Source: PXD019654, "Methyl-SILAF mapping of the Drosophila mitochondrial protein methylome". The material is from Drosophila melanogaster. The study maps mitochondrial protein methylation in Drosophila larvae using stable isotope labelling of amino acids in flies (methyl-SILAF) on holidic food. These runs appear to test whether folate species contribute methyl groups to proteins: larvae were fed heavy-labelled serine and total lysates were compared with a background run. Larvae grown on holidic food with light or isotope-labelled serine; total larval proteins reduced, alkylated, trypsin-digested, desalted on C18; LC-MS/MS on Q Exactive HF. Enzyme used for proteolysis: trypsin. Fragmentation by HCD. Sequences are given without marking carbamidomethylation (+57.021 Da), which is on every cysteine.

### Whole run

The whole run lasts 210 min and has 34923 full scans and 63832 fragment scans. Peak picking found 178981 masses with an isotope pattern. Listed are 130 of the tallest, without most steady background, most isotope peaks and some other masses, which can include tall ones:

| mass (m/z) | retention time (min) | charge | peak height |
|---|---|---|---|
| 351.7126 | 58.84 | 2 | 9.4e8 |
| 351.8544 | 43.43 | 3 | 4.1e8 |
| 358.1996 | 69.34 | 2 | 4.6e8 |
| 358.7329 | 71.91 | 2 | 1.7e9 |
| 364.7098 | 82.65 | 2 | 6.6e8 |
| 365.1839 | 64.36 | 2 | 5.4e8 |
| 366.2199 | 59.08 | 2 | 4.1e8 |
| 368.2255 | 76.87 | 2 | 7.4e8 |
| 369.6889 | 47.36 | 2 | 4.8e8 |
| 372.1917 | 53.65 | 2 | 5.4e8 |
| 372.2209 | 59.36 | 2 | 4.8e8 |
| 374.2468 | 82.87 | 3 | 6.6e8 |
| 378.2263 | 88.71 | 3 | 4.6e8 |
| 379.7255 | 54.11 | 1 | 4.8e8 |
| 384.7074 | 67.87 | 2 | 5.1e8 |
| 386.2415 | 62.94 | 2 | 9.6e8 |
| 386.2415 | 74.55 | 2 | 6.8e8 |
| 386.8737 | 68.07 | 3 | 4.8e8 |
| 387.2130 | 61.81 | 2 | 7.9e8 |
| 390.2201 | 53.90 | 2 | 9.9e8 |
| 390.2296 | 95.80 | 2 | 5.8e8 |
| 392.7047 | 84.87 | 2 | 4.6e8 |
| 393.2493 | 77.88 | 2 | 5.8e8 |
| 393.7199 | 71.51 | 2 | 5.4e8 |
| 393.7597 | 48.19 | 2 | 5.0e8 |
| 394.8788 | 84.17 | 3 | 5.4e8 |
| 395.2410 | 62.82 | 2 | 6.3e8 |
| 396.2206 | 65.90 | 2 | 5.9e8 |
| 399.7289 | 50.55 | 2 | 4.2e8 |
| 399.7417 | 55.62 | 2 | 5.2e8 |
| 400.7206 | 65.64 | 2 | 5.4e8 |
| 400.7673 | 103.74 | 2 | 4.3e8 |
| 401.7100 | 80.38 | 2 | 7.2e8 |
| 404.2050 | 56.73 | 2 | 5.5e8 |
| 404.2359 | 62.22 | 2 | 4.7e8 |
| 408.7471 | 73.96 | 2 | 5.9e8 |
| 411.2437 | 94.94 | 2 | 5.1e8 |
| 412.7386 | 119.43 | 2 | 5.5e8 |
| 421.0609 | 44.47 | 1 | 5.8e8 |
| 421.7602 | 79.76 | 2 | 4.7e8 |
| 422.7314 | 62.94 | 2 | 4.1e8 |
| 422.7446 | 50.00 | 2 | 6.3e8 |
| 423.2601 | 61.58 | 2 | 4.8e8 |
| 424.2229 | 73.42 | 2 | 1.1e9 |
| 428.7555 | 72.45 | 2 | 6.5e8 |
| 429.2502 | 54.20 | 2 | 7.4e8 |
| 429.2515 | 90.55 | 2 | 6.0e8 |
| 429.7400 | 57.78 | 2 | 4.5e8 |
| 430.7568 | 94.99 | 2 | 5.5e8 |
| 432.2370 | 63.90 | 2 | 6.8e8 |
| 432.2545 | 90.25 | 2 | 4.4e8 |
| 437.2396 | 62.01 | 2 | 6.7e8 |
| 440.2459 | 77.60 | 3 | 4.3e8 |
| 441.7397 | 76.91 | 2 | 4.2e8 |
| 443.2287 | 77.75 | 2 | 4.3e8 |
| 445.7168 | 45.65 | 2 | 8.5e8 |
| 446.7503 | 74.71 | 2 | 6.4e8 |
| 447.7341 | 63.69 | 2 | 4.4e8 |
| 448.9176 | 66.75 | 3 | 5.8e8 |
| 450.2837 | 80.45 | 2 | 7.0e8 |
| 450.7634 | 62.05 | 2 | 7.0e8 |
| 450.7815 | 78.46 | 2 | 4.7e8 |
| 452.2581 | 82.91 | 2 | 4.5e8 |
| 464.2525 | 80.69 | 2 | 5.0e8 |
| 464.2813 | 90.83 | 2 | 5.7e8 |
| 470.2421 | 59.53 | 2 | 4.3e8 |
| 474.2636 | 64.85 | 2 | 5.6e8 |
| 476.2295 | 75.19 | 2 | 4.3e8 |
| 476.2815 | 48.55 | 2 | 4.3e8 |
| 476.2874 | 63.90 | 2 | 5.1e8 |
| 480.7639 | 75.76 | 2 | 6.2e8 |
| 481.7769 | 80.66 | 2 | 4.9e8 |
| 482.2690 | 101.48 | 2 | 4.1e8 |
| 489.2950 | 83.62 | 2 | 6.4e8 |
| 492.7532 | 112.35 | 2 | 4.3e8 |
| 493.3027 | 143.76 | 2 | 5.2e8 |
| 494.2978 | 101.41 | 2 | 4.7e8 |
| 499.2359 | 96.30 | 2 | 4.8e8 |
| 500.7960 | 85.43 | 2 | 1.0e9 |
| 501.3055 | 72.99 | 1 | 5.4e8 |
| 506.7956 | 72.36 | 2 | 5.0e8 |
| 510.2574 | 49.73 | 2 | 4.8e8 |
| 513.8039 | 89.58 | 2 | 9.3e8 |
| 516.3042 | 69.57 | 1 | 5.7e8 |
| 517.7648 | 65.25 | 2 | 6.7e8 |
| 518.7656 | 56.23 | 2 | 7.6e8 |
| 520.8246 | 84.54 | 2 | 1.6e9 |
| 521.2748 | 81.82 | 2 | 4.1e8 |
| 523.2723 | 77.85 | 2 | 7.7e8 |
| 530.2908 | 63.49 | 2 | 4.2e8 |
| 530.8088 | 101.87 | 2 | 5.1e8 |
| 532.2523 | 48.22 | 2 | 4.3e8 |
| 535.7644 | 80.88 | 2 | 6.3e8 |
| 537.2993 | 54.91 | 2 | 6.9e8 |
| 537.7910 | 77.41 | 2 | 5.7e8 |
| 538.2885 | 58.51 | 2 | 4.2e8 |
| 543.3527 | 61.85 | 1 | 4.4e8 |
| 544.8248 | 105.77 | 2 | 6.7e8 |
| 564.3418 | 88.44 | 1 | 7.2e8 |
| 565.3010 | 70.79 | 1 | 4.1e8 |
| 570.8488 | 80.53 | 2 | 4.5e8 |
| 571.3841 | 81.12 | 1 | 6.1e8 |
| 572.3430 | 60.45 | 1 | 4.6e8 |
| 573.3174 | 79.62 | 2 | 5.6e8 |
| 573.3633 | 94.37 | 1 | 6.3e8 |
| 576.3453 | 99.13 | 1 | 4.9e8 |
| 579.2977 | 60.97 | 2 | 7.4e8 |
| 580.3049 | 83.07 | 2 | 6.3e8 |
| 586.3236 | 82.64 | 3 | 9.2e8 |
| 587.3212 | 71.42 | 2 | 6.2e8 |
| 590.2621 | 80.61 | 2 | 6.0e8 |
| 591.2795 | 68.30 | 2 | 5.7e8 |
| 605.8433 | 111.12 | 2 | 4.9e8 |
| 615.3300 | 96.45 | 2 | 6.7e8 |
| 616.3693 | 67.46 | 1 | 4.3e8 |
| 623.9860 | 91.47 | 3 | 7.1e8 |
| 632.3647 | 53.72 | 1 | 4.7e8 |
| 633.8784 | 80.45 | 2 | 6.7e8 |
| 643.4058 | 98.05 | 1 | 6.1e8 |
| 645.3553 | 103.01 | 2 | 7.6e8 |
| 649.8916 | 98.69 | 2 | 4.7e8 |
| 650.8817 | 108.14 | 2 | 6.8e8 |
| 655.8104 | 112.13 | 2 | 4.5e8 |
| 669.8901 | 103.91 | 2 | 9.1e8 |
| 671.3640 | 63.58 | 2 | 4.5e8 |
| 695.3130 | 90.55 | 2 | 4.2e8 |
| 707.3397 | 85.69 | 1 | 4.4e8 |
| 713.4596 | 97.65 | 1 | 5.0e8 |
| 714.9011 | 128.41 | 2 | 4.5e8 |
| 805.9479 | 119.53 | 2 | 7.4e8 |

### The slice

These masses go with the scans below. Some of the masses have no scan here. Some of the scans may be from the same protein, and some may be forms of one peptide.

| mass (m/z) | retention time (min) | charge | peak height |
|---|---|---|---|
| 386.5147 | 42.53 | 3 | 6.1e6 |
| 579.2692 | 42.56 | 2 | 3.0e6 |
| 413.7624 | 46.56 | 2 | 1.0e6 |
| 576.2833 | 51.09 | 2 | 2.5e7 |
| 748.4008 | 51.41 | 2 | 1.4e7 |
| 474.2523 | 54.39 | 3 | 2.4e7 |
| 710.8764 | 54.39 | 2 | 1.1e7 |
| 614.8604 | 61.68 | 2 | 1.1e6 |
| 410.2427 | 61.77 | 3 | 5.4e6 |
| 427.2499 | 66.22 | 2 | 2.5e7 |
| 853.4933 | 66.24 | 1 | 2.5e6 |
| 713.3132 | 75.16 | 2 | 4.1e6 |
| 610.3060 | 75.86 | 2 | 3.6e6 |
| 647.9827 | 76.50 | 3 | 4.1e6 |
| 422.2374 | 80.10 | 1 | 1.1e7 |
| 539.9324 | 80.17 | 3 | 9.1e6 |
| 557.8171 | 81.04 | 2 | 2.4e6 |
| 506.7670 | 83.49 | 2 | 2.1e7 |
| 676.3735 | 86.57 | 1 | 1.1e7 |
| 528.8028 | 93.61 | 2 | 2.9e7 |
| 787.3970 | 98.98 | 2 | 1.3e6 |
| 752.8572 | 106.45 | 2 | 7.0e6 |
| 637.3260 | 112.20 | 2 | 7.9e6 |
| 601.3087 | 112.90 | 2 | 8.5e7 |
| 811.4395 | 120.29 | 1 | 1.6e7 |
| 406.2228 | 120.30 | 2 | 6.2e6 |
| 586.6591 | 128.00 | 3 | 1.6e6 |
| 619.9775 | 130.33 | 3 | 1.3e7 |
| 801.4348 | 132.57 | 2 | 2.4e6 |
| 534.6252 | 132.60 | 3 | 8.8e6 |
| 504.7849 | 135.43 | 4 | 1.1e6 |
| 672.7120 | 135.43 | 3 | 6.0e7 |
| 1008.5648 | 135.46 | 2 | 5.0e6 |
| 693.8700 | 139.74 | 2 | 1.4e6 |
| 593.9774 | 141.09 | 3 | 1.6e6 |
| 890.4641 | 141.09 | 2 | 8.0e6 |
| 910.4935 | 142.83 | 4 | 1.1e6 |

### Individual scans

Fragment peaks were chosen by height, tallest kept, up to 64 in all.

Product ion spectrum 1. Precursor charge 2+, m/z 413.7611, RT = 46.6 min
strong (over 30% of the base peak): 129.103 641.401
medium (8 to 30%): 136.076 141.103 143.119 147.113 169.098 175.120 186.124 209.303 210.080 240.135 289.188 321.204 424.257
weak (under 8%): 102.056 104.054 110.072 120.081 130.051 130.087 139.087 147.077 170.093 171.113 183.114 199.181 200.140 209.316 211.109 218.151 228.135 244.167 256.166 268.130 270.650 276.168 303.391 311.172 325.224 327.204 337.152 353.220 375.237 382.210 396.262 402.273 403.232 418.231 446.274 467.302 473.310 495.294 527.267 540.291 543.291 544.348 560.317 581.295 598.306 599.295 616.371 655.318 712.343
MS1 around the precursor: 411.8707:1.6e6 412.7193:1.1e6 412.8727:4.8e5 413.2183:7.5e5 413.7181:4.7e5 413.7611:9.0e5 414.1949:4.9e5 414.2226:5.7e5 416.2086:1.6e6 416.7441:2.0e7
Peak assignments:
147.11	y1 +K
218.15	y2 +A
289.19	y3 +A
402.27	y4 +I
473.31	y5 +A
544.35	y6 +A
641.40	y7 +P
321.20	y7++
186.12	b2 +GK
129.10	y1-H2O
130.09	y1-NH3
200.14	y2-H2O
169.10	b2-NH3
240.14	PAA internal
256.17	AAI internal
327.20	AAIA internal
353.22	PAAI internal
424.26	PAAIA internal
495.29	PAAIAA internal
Best candidate: GKPAAIAAK (confidence 99%)

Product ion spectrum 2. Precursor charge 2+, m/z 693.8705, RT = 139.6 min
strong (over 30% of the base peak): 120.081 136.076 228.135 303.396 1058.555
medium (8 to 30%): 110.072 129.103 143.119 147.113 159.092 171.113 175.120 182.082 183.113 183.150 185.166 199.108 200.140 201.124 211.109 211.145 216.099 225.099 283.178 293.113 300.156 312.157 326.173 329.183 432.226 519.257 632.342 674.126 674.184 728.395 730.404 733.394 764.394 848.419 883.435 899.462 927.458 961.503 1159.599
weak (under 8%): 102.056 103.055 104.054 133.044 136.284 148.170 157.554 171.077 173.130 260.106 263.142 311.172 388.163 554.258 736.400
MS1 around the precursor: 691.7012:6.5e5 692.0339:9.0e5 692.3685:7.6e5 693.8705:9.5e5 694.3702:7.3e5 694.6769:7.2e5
Peak assignments:
432.23	y3 +HYL
519.26	y4 +S
632.34	y5 +L
733.39	y6 +T
848.42	y7 +D
961.50	y8 +L
1058.56	y9 +P
1159.60	y10 +T
228.14	b2 +LN
329.18	b3 +T
211.11	b2-NH3
311.17	b3-H2O
312.16	b3-NH3
200.14	a2
171.11	TP-CO internal
173.13	LS-CO internal
183.11	LS-H2O internal
183.15	PL-CO internal
199.11	TP internal
201.12	LS internal
211.15	PL internal
216.10	NT internal
225.10	SH internal
326.17	PLD internal
388.16	SHY internal
110.07	imm H
136.08	imm Y
Best candidate: LNTPLDTLSHYL (confidence 99%)

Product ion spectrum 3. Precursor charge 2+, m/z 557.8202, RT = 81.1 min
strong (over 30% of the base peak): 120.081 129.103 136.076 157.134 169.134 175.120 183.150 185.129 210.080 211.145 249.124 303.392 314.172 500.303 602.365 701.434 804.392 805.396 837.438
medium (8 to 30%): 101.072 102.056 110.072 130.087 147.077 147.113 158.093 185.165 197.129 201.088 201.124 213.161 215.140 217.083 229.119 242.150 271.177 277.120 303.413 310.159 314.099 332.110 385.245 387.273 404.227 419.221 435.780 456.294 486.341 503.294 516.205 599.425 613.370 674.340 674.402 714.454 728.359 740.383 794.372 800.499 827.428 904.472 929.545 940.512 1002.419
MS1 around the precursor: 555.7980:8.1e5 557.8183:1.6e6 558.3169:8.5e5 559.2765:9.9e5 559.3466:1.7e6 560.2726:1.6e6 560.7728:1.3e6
Peak assignments:
175.12	y1 +R
387.27	y3 +VL
486.34	y4 +V
599.43	y5 +L
714.45	y6 +D
435.78	y7++ +R
500.30	y8++ +E
516.21	b4
728.36	b6 +LV
827.43	b7 +V
940.51	b8 +L
158.09	y1-NH3
271.18	y2-NH3
217.08	a2
102.06	imm E
Best candidate: DERDLVVLR (confidence 90%)

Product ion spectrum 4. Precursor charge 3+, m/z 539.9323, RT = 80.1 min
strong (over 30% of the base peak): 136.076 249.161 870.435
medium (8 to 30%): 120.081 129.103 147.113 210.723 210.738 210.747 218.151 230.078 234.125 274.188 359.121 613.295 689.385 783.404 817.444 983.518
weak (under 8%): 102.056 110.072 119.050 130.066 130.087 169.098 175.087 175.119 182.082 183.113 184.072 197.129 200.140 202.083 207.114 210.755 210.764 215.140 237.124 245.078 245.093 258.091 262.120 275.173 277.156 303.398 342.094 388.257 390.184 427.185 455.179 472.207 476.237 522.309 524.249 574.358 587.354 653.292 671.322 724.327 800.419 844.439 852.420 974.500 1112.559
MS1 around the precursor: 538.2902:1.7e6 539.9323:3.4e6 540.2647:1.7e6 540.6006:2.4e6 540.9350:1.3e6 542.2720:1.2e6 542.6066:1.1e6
Peak assignments:
147.11	y1 +K
218.15	y2 +A
476.24	y4 +EE
613.30	y5 +H
783.40	y7 +GL
870.44	y8 +S
983.52	y9 +I
1112.56	y10 +E
671.32	y12++ +ND
277.16	b2 +YL
129.10	y1-H2O
130.09	y1-NH3
200.14	y2-H2O
852.42	y8-H2O
249.16	a2
202.08	ND-CO internal
230.08	ND internal
245.08	DE internal
359.12	NDE internal
472.21	LNDE internal
102.06	imm E
110.07	imm H
136.08	imm Y
Best candidate: YLNDEISGLHEEAK (confidence 99%)

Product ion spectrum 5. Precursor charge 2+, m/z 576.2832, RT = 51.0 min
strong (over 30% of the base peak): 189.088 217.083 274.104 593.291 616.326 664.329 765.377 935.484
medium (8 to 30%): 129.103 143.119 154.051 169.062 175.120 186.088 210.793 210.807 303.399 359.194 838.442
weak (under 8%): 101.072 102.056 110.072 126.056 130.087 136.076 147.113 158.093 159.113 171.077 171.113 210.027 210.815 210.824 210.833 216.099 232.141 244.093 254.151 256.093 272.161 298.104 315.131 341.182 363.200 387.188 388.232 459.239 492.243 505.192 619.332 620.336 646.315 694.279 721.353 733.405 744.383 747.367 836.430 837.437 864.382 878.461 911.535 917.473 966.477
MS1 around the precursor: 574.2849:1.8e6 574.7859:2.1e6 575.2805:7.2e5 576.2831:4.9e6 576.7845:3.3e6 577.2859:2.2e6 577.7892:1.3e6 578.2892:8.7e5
Peak assignments:
175.12	y1 +R
363.20	y3 +TS
492.24	y4 +E
593.29	y5 +T
664.33	y6 +A
765.38	y7 +T
878.46	y8 +L
935.48	y9 +G
217.08	b2 +SE
274.10	b3 +G
387.19	b4 +L
158.09	y1-NH3
646.32	y6-H2O
747.37	y7-H2O
917.47	y9-H2O
459.24	y9-H2O++
256.09	b3-H2O
189.09	a2
359.19	a4
143.12	GL-CO internal
171.11	GL internal
254.15	GLT-H2O internal
272.16	GLT internal
102.06	imm E
Best candidate: SEGLTATETSR (confidence 99%)

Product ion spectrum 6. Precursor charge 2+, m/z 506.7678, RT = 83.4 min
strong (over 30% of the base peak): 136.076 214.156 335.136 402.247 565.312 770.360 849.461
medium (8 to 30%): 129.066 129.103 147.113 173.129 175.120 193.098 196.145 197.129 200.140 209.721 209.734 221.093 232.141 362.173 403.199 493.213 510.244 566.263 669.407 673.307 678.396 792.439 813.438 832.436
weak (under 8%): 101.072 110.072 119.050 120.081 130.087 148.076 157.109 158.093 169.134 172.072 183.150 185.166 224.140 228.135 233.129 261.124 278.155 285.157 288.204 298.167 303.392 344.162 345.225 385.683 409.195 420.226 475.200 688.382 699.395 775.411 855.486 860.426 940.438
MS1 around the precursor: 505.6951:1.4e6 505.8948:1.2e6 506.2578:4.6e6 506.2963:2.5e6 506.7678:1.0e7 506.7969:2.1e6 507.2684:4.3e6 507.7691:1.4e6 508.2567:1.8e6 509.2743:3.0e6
Peak assignments:
175.12	y1 +R
232.14	y2 +G
345.23	y3 +L
402.25	y4 +G
565.31	y5 +Y
678.40	y6 +L
792.44	y7 +N
849.46	y8 +G
221.09	b2 +YG
335.14	b3 +N
157.11	y1-H2O
158.09	y1-NH3
775.41	y7-NH3
832.44	y8-NH3
193.10	a2
172.07	GN internal
200.14	NL-CO internal
228.14	NL internal
285.16	GNL internal
136.08	imm Y
Best candidate: YGNLYGLGR (confidence 99%)
Probable second peptide in the scan: QIPYTMMK, 2+, precursor 506.26. Ions: y1 147.11, y2 278.16, y3 409.20, y4 510.24, y5 673.31, y6 770.36

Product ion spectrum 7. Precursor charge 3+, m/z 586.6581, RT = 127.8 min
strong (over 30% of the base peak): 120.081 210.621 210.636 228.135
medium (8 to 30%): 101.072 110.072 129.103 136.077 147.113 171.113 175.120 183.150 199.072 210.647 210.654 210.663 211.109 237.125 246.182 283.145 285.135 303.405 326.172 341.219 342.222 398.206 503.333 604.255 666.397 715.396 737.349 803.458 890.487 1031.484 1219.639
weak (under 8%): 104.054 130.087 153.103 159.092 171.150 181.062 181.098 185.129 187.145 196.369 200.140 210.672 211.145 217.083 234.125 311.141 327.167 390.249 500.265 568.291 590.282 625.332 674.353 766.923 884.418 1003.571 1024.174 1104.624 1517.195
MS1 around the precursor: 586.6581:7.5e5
Compared with scan 2, this peptide measures about 371.23 Da heavier. The peaks in common include scan 2's b2. Shifted by that mass: that scan's y3 to 803.46 (y6 here), y4 to 890.49 (y7 here), y5 to 1003.57 (y8 here), y6 to 1104.62 (y9 here), y7 to 1219.64 (y10 here).
Peak assignments:
175.12	y1 +R
390.25	y3 +SK
503.33	y4 +L
666.40	y5 +Y
803.46	y6 +H
890.49	y7 +S
1003.57	y8 +L
1104.62	y9 +T
1219.64	y10 +D
715.40	y12++ +PL
228.14	b2 +LN
211.11	b2-NH3
200.14	a2
326.17	PLD internal
110.07	imm H
136.08	imm Y
Best candidate: LNTPLDTLSHYLSKR (confidence 99%)
Probable second peptide in the scan: EDPTFHFFFDNDVK, 3+, precursor 586.60. Ions: y1 147.11, y2 246.18, y5 590.28, y6 737.35, y7 884.42, y8 1031.48

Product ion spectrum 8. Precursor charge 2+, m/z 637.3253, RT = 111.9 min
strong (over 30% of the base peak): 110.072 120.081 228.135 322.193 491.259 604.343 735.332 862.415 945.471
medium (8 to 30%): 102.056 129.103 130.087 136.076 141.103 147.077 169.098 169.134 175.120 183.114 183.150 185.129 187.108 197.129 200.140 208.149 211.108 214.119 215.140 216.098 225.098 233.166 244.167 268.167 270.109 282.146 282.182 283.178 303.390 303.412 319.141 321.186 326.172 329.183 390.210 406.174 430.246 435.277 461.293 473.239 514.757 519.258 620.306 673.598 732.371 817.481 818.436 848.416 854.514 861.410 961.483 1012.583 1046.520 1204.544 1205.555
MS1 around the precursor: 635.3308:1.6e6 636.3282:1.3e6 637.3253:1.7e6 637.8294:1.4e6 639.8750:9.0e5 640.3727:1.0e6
Relative to scan 2, the neutral mass is about 113.09 Da lighter. Shared peaks include scan 2's b2 and b3. Shifted by that mass: scan 2's y3 to 319.14 (y2 here), y4 to 406.17 (y3 here), y5 to 519.26 (y4 here), y6 to 620.31 (y5 here), y7 to 735.33 (y6 here).
Peak assignments:
319.14	y2 +HY
406.17	y3 +S
519.26	y4 +L
620.31	y5 +T
735.33	y6 +D
848.42	y7 +L
945.47	y8 +P
473.24	y8++
1046.52	y9 +T
228.14	b2 +LN
329.18	b3 +T
514.76	y9-H2O++
211.11	b2-NH3
200.14	a2
326.17	PLD internal
110.07	imm H
136.08	imm Y
Best candidate: LNTPLDTLSHY (confidence 99%)

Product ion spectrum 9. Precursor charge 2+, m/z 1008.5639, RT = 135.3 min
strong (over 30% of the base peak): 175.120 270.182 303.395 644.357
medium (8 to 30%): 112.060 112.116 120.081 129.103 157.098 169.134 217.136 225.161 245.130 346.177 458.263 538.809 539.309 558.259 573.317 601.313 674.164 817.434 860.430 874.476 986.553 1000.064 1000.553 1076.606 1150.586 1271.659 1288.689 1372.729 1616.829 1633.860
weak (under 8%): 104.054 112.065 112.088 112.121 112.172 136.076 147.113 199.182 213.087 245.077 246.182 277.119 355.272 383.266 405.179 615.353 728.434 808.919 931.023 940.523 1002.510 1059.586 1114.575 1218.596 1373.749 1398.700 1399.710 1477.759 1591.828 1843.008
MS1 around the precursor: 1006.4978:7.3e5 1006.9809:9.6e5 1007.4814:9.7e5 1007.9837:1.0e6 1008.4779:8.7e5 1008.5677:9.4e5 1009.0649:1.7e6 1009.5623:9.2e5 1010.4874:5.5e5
Peak assignments:
175.12	y1 +R
644.36	y5
1076.61	y8 +IYR
538.81	y8++
1288.69	y10 +PD
1633.86	y13 +PFT
817.43	y13++
157.10	b2 +GV
270.18	b3 +L
383.27	b4 +L
728.43	b7 +PFT
940.52	b9 +PD
1059.59	y8-NH3
1271.66	y10-NH3
1616.83	y13-NH3
808.92	y13-NH3++
1843.01	y15-NH3
129.10	a2
355.27	a4
213.09	PD internal
217.14	PF-CO internal
245.13	PF internal
346.18	PFT internal
558.26	PFTPD internal
104.05	imm M
112.09	imm R-NH3
120.08	imm F
136.08	imm Y
539.31	y8++ M+1
Best candidate: GVLLPFTPDIYRPMLQR (confidence 90%)

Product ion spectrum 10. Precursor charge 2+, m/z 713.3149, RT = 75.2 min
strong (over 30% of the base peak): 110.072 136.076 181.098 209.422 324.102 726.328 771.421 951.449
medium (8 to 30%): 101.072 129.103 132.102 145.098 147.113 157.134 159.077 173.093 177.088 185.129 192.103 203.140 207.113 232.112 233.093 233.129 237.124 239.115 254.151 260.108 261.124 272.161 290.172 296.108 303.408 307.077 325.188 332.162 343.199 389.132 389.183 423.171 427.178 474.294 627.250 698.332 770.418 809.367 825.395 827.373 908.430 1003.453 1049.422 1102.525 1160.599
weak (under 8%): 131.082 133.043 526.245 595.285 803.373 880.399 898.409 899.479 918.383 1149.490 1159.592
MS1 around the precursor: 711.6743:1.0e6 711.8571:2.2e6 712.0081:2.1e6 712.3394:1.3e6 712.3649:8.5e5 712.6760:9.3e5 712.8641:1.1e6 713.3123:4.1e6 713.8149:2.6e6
Peak assignments:
177.09	y2 +AS
803.37	y8
1003.45	y10 +AE
1102.53	y11 +V
324.10	b2 +YC
423.17	b3 +V
918.38	b8
1049.42	b9 +M
159.08	y2-H2O
296.11	a2
254.15	VTA-H2O internal
272.16	VTA internal
427.18	GTHM internal
110.07	imm H
133.04	imm C(cam)
136.08	imm Y
Best candidate: YCVAEGTHMVTAS (confidence 99%)

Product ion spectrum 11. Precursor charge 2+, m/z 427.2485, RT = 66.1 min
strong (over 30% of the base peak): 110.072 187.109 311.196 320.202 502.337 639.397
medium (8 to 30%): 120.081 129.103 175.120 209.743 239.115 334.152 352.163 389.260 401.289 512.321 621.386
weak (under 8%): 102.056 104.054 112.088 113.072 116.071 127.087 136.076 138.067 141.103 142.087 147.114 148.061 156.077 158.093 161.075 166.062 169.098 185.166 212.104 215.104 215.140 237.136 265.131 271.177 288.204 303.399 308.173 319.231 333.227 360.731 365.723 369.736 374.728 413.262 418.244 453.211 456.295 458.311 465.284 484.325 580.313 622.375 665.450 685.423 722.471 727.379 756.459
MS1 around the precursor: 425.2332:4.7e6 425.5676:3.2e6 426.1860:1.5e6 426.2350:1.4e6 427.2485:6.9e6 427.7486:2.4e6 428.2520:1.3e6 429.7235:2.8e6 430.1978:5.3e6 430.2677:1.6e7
Peak assignments:
175.12	y1 +R
288.20	y2 +L
401.29	y3 +L
502.34	y4 +T
639.40	y5 +H
320.20	y5++
369.74	y6++ +V
215.10	b2 +DV
352.16	b3 +H
453.21	b4 +T
158.09	y1-NH3
271.18	y2-NH3
484.33	y4-H2O
621.39	y5-H2O
622.38	y5-NH3
311.20	y5-H2O++
360.73	y6-H2O++
334.15	b3-H2O
187.11	a2
418.24	parent-H2O++
215.14	TL internal
237.14	VH internal
239.12	HT internal
465.28	HTLL internal
110.07	imm H
112.09	imm R-NH3
Best candidate: DVHTLLR (confidence 99%)

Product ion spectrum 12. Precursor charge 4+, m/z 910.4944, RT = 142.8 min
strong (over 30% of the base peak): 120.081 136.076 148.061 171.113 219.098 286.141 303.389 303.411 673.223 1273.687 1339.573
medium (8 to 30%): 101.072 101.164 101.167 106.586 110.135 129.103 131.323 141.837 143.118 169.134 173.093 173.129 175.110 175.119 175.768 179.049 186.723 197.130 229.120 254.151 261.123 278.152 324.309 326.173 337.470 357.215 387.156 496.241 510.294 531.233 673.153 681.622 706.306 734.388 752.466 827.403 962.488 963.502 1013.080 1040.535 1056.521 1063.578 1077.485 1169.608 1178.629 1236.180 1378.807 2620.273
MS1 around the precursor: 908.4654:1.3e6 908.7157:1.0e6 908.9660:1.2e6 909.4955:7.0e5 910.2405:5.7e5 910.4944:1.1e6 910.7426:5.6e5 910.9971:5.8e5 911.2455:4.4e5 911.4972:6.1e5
Peak assignments:
510.29	y4
734.39	y6 +SH
1273.69	y11
1013.08	y18++
1178.63	y21++ +DDT
171.11	b2 +IG
286.14	b3 +D
1056.52	b11
1169.61	b12 +L
129.10	y1-H2O
143.12	a2
326.17	PLD internal
387.16	GDVD internal
136.08	imm Y
Best candidate: IGDVDGIESLGLLDDTPVVKLNTPLDTLSHYLSK as its M+1 isotope (confidence 90%)

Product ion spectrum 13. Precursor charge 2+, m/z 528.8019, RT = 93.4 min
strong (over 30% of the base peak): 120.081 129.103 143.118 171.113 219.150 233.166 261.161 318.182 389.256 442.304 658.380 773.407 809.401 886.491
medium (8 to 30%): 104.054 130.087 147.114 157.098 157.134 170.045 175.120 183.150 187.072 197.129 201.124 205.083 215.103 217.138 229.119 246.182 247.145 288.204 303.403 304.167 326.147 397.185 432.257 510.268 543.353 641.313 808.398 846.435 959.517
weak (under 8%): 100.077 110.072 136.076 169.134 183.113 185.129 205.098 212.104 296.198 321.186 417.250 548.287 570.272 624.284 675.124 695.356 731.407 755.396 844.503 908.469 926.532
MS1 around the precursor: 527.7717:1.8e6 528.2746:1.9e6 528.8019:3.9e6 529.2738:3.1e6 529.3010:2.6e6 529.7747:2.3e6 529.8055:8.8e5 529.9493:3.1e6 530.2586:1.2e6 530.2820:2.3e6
Peak assignments:
147.11	y1 +K
246.18	y2 +V
442.30	y4 +PV
543.35	y5 +T
658.38	y6 +D
773.41	y7 +D
886.49	y8 +L
171.11	b2 +GL
129.10	y1-H2O
130.09	y1-NH3
755.40	y7-H2O
143.12	a2
296.20	PVV internal
Best candidate: GLLDDTPVVK (confidence 99%)

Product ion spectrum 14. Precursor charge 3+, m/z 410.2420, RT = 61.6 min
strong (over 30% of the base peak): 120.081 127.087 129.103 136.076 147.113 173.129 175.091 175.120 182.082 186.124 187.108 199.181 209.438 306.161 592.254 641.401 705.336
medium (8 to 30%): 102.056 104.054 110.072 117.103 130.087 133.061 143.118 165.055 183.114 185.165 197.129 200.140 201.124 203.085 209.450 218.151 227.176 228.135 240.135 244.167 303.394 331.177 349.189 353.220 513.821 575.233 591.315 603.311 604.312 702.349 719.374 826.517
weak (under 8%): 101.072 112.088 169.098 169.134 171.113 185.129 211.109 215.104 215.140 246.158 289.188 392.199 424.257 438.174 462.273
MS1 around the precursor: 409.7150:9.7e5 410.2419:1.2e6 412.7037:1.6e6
Relative to scan 1, the neutral mass is about 402.20 Da heavier. Recurring here: that scan's y1, y2, y3 and y7.
Peak assignments:
147.11	y1 +K
218.15	y2 +A
289.19	y3 +A
641.40	y7
826.52	y9 +GK
513.82	y11++ +TV
203.09	b2 +AM
129.10	y1-H2O
130.09	y1-NH3
200.14	y2-H2O
201.12	y2-NH3
175.09	a2
104.05	imm M
Best candidate: AMTVGKPAAIAAK (confidence 99%)

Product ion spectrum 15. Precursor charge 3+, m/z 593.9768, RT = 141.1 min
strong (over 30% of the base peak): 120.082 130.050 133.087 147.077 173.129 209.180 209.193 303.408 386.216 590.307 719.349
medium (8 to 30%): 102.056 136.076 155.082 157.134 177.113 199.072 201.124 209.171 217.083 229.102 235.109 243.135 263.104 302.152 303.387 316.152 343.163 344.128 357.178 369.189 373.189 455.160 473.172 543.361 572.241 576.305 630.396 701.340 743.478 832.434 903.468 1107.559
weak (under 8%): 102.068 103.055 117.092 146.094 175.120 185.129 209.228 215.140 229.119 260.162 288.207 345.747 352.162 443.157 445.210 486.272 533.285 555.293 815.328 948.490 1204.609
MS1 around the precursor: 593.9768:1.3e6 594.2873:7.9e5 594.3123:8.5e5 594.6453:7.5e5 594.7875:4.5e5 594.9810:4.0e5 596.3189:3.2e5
Peak assignments:
175.12	y1 +R
386.22	y3 +PN
533.29	y4 +F
590.31	y5 +G
719.35	y6 +E
832.43	y7 +L
903.47	y8 +A
1107.56	y10 +GF
1204.61	y11 +P
201.12	b2 +SL
316.15	b3 +D
576.31	b5 +FL
948.49	b9
369.19	y3-NH3
701.34	y6-H2O
445.21	b4-H2O
173.13	a2
302.15	PGF internal
373.19	PGFA internal
486.27	PGFAL internal
102.06	imm E
120.08	imm F
Best candidate: SLDFLPGFALEGFPNR (confidence 99%)

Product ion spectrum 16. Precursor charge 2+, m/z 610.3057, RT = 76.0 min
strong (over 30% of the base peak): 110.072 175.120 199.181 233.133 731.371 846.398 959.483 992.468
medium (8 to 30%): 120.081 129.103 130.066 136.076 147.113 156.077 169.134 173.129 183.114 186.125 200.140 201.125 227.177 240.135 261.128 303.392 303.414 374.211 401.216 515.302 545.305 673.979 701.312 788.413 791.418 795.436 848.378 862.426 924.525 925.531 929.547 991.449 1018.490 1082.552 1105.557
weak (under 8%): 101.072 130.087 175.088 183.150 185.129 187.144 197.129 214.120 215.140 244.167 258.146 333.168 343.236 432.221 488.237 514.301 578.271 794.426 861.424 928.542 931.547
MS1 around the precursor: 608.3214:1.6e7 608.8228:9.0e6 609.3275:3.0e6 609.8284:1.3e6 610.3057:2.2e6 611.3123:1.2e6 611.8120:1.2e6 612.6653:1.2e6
Peak assignments:
175.12	y1 +R
432.22	y3 +QE
545.31	y4 +I
731.37	y6 +GE
846.40	y7 +D
959.48	y8 +L
261.13	b2 +M(+15.99)I
374.21	b3 +L
197.13	b2-CH4SO
233.13	a2
101.07	imm Q
Best candidate: M(+15.99)ILDGEIQER (confidence 99%)

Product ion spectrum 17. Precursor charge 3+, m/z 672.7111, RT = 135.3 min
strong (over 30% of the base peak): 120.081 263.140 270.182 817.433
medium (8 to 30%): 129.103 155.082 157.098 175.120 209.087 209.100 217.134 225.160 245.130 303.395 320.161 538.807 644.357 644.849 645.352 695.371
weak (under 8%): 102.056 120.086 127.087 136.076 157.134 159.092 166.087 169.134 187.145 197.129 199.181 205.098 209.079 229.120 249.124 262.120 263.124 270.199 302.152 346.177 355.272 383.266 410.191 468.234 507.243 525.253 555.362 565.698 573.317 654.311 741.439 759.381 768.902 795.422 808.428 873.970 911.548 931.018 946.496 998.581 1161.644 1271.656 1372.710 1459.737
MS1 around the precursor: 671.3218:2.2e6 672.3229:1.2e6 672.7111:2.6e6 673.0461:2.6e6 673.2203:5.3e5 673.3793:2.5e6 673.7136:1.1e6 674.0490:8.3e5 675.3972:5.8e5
The same neutral mass as scan 9, at another charge and at about the same time. The peaks in common include scan 9's b2, b3, b4, y1, y5, y8++ and y13++.
Peak assignments:
175.12	y1 +R
644.36	y5
538.81	y8++ +IYR
644.85	y10++ +PD
695.37	y11++ +T
768.90	y12++ +F
817.43	y13++ +P
873.97	y14++ +L
157.10	b2 +GV
270.18	b3 +L
383.27	b4 +L
946.50	y7-NH3
1271.66	y10-NH3
1372.71	y11-NH3
808.43	y13-H2O++
129.10	a2
355.27	a4
217.13	PF-CO internal
229.12	DI internal
245.13	PF internal
249.12	FT internal
346.18	PFT internal
120.08	imm F
136.08	imm Y
645.35	y10++ M+1
Best candidate: GVLLPFTPDIYRPMLQR (confidence 99%)

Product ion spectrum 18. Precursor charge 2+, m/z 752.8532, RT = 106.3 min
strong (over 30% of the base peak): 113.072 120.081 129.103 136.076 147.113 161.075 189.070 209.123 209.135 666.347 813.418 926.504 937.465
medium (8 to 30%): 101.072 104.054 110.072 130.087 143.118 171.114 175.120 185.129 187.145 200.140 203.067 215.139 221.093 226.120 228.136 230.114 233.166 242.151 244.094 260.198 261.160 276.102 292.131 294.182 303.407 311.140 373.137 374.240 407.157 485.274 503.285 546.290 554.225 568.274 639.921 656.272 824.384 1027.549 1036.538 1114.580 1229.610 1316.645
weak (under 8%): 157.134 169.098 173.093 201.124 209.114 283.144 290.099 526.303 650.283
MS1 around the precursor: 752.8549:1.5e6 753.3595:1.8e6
Peak assignments:
147.11	y1 +K
260.20	y2 +L
374.24	y3 +N
503.29	y4 +E
666.35	y5 +Y
813.42	y6 +F
926.50	y7 +I
1027.55	y8 +T
1114.58	y9 +S
1229.61	y10 +D
1316.65	y11 +S
189.07	b2 +GM
276.10	b3 +S
129.10	y1-H2O
130.09	y1-NH3
485.27	y4-H2O
161.08	a2
187.15	TI-CO internal
200.14	NL-CO internal
203.07	SD internal
215.14	TI internal
228.14	NL internal
233.17	IF-CO internal
244.09	EN internal
261.16	IF internal
283.14	FY-CO internal
290.10	SDS internal
311.14	FY internal
407.16	YEN internal
554.23	FYEN internal
104.05	imm M
120.08	imm F
136.08	imm Y
Best candidate: GMSDSTIFYENLK (confidence 99%)

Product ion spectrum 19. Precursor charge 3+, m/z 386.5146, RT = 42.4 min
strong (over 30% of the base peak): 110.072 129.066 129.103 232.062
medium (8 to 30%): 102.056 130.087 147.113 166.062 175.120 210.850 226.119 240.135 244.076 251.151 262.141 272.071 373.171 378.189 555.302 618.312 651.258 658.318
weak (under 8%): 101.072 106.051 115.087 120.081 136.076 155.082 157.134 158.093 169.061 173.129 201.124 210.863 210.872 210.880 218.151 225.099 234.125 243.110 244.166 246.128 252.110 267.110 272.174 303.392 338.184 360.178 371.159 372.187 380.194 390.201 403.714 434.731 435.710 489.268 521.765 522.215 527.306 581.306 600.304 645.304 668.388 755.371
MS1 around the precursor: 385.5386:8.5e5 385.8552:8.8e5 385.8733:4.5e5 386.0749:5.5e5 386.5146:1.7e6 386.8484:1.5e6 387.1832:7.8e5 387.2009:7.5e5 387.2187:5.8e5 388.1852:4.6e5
Peak assignments:
147.11	y1 +K
262.14	y2 +D
390.20	y3 +Q
489.27	y4 +V
618.31	y5 +E
755.37	y6 +H
378.19	y6++
434.73	y7++ +I
129.10	y1-H2O
130.09	y1-NH3
372.19	y3-H2O
373.17	y3-NH3
600.30	y5-H2O
272.07	b2-H2O
522.22	b4-H2O
651.26	b5-H2O
102.06	a1
380.19	IHE internal
101.07	imm Q
110.07	imm H
Best candidate: ECIHEVQDK (confidence 99%)

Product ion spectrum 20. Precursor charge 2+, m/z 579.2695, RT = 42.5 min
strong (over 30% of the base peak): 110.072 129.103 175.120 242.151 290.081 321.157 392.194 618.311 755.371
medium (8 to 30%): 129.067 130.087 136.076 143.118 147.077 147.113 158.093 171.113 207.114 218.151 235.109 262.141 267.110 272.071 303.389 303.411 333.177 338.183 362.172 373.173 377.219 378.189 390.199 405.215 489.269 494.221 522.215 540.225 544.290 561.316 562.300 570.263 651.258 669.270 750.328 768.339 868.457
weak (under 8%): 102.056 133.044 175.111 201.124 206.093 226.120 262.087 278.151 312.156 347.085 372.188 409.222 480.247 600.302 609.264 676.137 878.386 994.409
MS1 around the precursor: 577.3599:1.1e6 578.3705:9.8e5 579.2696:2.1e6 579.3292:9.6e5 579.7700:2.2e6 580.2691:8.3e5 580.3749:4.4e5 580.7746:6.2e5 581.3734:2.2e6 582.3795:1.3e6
Same neutral mass as scan 19, at another charge and at about the same time. The peaks in common include that scan's y1, y2, y3, y4, y5, y6 and y6++.
Peak assignments:
147.11	y1 +K
262.14	y2 +D
390.20	y3 +Q
489.27	y4 +V
618.31	y5 +E
755.37	y6 +H
378.19	y6++
868.46	y7 +I
290.08	b2 +EC
540.23	b4 +IH
669.27	b5 +E
768.34	b6 +V
129.10	y1-H2O
130.09	y1-NH3
372.19	y3-H2O
373.17	y3-NH3
600.30	y5-H2O
272.07	b2-H2O
522.22	b4-H2O
651.26	b5-H2O
750.33	b6-H2O
878.39	b7-H2O
102.06	a1
262.09	a2
570.26	parent-H2O++
110.07	imm H
133.04	imm C(cam)
Best candidate: ECIHEVQDK (confidence 99%)

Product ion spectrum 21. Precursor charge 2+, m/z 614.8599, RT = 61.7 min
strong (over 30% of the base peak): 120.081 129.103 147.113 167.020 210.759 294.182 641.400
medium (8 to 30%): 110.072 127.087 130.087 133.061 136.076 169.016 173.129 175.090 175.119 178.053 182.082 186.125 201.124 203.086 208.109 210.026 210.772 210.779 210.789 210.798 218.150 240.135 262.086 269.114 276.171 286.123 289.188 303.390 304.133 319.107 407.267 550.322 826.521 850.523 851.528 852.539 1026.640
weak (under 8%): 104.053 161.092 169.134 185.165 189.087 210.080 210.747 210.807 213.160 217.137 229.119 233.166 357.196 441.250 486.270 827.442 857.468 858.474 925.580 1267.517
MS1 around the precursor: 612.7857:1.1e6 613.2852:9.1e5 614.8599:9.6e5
The same neutral mass as scan 14, in a different charge state and at about the same time. Recurring here: that scan's b2, y1, y2, y3, y7 and y9.
Peak assignments:
147.11	y1 +K
218.15	y2 +A
289.19	y3 +A
641.40	y7
826.52	y9 +GK
925.58	y10 +V
1026.64	y11 +T
203.09	b2 +AM
304.13	b3 +T
827.44	b9
129.10	y1-H2O
130.09	y1-NH3
201.12	y2-NH3
286.12	b3-H2O
175.09	a2
240.14	PAA internal
104.05	imm M
Best candidate: AMTVGKPAAIAAK (confidence 99%)

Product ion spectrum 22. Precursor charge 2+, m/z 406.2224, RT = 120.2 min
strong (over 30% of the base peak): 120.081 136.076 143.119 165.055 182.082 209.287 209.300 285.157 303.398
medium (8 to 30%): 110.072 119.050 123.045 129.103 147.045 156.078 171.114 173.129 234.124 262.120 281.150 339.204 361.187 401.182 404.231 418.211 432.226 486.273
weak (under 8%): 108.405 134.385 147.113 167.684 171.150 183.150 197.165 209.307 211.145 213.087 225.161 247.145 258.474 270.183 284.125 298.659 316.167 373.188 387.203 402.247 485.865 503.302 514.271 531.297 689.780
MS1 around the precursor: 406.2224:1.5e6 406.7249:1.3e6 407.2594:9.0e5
Peak assignments:
182.08	y1 +Y
281.15	y2 +V
171.11	b2 +GI
285.16	b3 +N
432.23	b4 +F
531.30	b5 +V
514.27	b5-NH3
143.12	a2
404.23	a4
503.30	a5
361.19	NFV internal
120.08	imm F
136.08	imm Y
Best candidate: GINFVVY (confidence 95%)

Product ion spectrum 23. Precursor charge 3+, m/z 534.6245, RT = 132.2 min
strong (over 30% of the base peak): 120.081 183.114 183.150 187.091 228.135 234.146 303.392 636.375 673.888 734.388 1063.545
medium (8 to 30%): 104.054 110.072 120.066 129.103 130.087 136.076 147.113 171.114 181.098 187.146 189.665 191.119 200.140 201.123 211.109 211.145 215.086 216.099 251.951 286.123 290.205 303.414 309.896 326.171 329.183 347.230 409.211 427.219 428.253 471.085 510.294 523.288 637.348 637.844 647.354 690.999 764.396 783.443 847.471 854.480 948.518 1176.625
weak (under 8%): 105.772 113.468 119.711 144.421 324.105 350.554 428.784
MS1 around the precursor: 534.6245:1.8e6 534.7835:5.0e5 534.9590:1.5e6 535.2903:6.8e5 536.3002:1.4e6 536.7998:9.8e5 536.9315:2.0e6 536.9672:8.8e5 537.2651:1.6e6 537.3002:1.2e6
Against scan 7, the neutral mass is about 156.10 Da lighter. The peaks in common include that scan's b2. Shifted by that mass: scan 7's y3 to 234.15 (y2 here), y4 to 347.23 (y3 here), y5 to 510.29 (y4 here), y6 to 647.35 (y5 here), y7 to 734.39 (y6 here).
Peak assignments:
147.11	y1 +K
234.15	y2 +S
347.23	y3 +L
510.29	y4 +Y
647.35	y5 +H
734.39	y6 +S
847.47	y7 +L
948.52	y8 +T
1063.55	y9 +D
1176.63	y10 +L
637.35	y11++ +P
228.14	b2 +LN
329.18	b3 +T
129.10	y1-H2O
130.09	y1-NH3
211.11	b2-NH3
409.21	b4-NH3
200.14	a2
326.17	PLD internal
427.22	TPLD internal
110.07	imm H
136.08	imm Y
637.84	y11++ M+1
Best candidate: LNTPLDTLSHYLSK (confidence 99%)

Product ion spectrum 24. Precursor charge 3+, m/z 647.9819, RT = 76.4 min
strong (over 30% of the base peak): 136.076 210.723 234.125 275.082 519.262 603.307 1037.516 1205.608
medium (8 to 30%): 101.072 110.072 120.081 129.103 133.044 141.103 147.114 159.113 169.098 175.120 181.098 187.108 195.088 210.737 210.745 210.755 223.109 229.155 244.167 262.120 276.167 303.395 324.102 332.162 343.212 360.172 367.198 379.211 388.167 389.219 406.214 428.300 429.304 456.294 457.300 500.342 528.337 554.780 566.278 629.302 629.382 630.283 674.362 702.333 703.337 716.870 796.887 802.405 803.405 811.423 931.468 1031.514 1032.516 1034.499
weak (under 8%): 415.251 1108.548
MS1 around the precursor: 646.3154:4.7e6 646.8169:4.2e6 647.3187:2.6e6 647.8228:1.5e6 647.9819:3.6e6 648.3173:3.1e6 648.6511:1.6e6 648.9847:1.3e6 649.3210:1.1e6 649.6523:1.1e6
Peak assignments:
175.12	y1 +R
674.36	y6
811.42	y7 +H
406.21	y7++
1037.52	y9 +PE
519.26	y9++
1108.55	y10 +A
554.78	y10++
1205.61	y11 +P
603.31	y11++
716.87	y14++ +GGL
796.89	y15++ +C
187.11	b2 +VS
169.10	b2-H2O
332.16	b3-H2O
159.11	a2
275.08	CGG internal
324.10	YC internal
388.17	CGGL internal
110.07	imm H
133.04	imm C(cam)
136.08	imm Y
Best candidate: VSYCGGLPAPEHSNNALR (confidence 99%)

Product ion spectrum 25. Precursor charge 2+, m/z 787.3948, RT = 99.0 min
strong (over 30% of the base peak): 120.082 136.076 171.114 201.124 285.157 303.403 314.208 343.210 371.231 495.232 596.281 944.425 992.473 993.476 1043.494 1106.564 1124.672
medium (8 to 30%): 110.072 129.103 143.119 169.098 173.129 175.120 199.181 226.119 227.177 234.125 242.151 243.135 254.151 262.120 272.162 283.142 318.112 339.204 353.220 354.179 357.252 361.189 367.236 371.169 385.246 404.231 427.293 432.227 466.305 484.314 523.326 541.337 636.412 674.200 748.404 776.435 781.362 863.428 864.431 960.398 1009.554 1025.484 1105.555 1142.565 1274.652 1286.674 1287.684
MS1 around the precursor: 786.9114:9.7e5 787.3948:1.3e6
Relative to scan 22, the neutral mass is about 762.34 Da heavier. Recurring here: scan 22's b2, b3 and b4. Moved by the same mass: that scan's y1 to 944.43 (y9 here), y2 to 1043.49 (y10 here).
Peak assignments:
371.17	y4
596.28	y6 +PQ
781.36	y8 +GQ
944.43	y9 +Y
1043.49	y10 +V
1142.57	y11 +V
171.11	b2 +GI
285.16	b3 +N
432.23	b4 +F
1025.48	y10-H2O
143.12	a2
404.23	a4
283.14	GQP internal
354.18	QPQ internal
361.19	NFV internal
110.07	imm H
120.08	imm F
136.08	imm Y
Best candidate: GINFVVYGQPQGHSA (confidence 99%)

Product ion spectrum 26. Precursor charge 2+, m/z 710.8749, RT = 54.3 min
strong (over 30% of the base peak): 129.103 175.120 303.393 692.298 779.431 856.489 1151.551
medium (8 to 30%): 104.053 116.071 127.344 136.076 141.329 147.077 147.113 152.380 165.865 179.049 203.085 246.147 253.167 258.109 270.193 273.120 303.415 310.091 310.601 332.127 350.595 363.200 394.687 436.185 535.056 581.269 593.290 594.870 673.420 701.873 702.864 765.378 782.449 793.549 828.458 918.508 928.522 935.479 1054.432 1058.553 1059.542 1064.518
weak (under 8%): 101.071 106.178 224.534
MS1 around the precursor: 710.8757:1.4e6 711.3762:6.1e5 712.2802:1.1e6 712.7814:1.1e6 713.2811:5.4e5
Compared with scan 5, the neutral mass is about 269.18 Da heavier. Recurring here: that scan's y1, y3, y5, y7 and y9.
Peak assignments:
175.12	y1 +R
363.20	y3 +TS
593.29	y5 +TE
765.38	y7 +TA
935.48	y9 +GL
1064.52	y10 +E
1151.55	y11 +S
270.19	b2 +LR
828.46	b8
1058.55	b10 +TE
253.17	b2-NH3
701.87	parent-H2O++
Best candidate: LRSEGLTATETSR (confidence 99%)

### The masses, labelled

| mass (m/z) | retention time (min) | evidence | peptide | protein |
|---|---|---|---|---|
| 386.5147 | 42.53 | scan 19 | ECIHEVQDK | Alpha-aminoadipic semialdehyde synthase, mitochondrial (Q6NP53) |
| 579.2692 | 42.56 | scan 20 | ECIHEVQDK | Alpha-aminoadipic semialdehyde synthase, mitochondrial (Q6NP53) |
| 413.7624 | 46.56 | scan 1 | GKPAAIAAK | Alpha-aminoadipic semialdehyde synthase, mitochondrial (Q6NP53) |
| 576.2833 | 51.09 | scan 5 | SEGLTATETSR | Alpha-aminoadipic semialdehyde synthase, mitochondrial (Q6NP53) |
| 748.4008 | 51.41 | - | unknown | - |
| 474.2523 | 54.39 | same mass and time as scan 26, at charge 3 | LRSEGLTATETSR | Alpha-aminoadipic semialdehyde synthase, mitochondrial (Q6NP53) |
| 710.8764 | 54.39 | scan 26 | LRSEGLTATETSR | Alpha-aminoadipic semialdehyde synthase, mitochondrial (Q6NP53) |
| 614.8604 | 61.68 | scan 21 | AMTVGKPAAIAAK | Alpha-aminoadipic semialdehyde synthase, mitochondrial (Q6NP53) |
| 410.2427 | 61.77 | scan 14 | AMTVGKPAAIAAK | Alpha-aminoadipic semialdehyde synthase, mitochondrial (Q6NP53) |
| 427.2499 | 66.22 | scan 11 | DVHTLLR | Alpha-aminoadipic semialdehyde synthase, mitochondrial (Q6NP53) |
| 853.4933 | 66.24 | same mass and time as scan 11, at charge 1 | DVHTLLR | Alpha-aminoadipic semialdehyde synthase, mitochondrial (Q6NP53) |
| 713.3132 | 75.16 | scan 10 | YCVAEGTHMVTAS | Alpha-aminoadipic semialdehyde synthase, mitochondrial (Q6NP53) |
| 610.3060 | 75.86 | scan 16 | M(+15.99)ILDGEIQER | Alpha-aminoadipic semialdehyde synthase, mitochondrial (Q6NP53) |
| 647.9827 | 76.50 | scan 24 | VSYCGGLPAPEHSNNALR | Alpha-aminoadipic semialdehyde synthase, mitochondrial (Q6NP53) |
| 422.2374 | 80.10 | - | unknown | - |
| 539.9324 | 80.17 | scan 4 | YLNDEISGLHEEAK | Alpha-aminoadipic semialdehyde synthase, mitochondrial (Q6NP53) |
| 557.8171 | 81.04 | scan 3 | DERDLVVLR | Alpha-aminoadipic semialdehyde synthase, mitochondrial (Q6NP53) |
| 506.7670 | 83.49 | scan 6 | YGNLYGLGR | Alpha-aminoadipic semialdehyde synthase, mitochondrial (Q6NP53) |
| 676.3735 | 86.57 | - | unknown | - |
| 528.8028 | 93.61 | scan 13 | GLLDDTPVVK | Alpha-aminoadipic semialdehyde synthase, mitochondrial (Q6NP53) |
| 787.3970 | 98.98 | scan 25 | GINFVVYGQPQGHSA | Alpha-aminoadipic semialdehyde synthase, mitochondrial (Q6NP53) |
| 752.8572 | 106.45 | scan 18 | GMSDSTIFYENLK | Alpha-aminoadipic semialdehyde synthase, mitochondrial (Q6NP53) |
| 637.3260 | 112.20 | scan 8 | LNTPLDTLSHY | Alpha-aminoadipic semialdehyde synthase, mitochondrial (Q6NP53) |
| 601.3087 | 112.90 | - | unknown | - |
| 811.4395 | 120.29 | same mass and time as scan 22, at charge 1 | GINFVVY | Alpha-aminoadipic semialdehyde synthase, mitochondrial (Q6NP53) |
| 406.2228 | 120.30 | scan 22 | GINFVVY | Alpha-aminoadipic semialdehyde synthase, mitochondrial (Q6NP53) |
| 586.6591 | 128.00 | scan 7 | LNTPLDTLSHYLSKR | Alpha-aminoadipic semialdehyde synthase, mitochondrial (Q6NP53) |
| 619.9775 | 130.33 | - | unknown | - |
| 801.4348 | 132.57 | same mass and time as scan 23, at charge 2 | LNTPLDTLSHYLSK | Alpha-aminoadipic semialdehyde synthase, mitochondrial (Q6NP53) |
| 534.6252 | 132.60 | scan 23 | LNTPLDTLSHYLSK | Alpha-aminoadipic semialdehyde synthase, mitochondrial (Q6NP53) |
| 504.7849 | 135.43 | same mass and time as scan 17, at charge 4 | GVLLPFTPDIYRPMLQR | Alpha-aminoadipic semialdehyde synthase, mitochondrial (Q6NP53) |
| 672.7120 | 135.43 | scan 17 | GVLLPFTPDIYRPMLQR | Alpha-aminoadipic semialdehyde synthase, mitochondrial (Q6NP53) |
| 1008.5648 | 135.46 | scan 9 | GVLLPFTPDIYRPMLQR | Alpha-aminoadipic semialdehyde synthase, mitochondrial (Q6NP53) |
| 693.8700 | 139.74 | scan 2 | LNTPLDTLSHYL | Alpha-aminoadipic semialdehyde synthase, mitochondrial (Q6NP53) |
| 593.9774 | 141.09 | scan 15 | SLDFLPGFALEGFPNR | Alpha-aminoadipic semialdehyde synthase, mitochondrial (Q6NP53) |
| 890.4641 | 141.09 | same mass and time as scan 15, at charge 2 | SLDFLPGFALEGFPNR | Alpha-aminoadipic semialdehyde synthase, mitochondrial (Q6NP53) |
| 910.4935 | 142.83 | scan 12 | IGDVDGIESLGLLDDTPVVKLNTPLDTLSHYLSK as its M+1 isotope | Alpha-aminoadipic semialdehyde synthase, mitochondrial (Q6NP53) |

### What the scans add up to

- Scans 1, 2, 3, 4, 5, 6, 7, 8, 9, 10, 11, 12, 13, 14, 15, 16, 17, 18, 19, 20, 21, 22, 23, 24, 25 and 26: 23 peptides of Alpha-aminoadipic semialdehyde synthase, mitochondrial (BEST:CK02318, Q6NP53). These scans cover residues 605-631, 654-662, 670-687, 728-743, 748-763, 810-822, 829-863, 869-877, 893-907 and 909-961 of its 964 residues.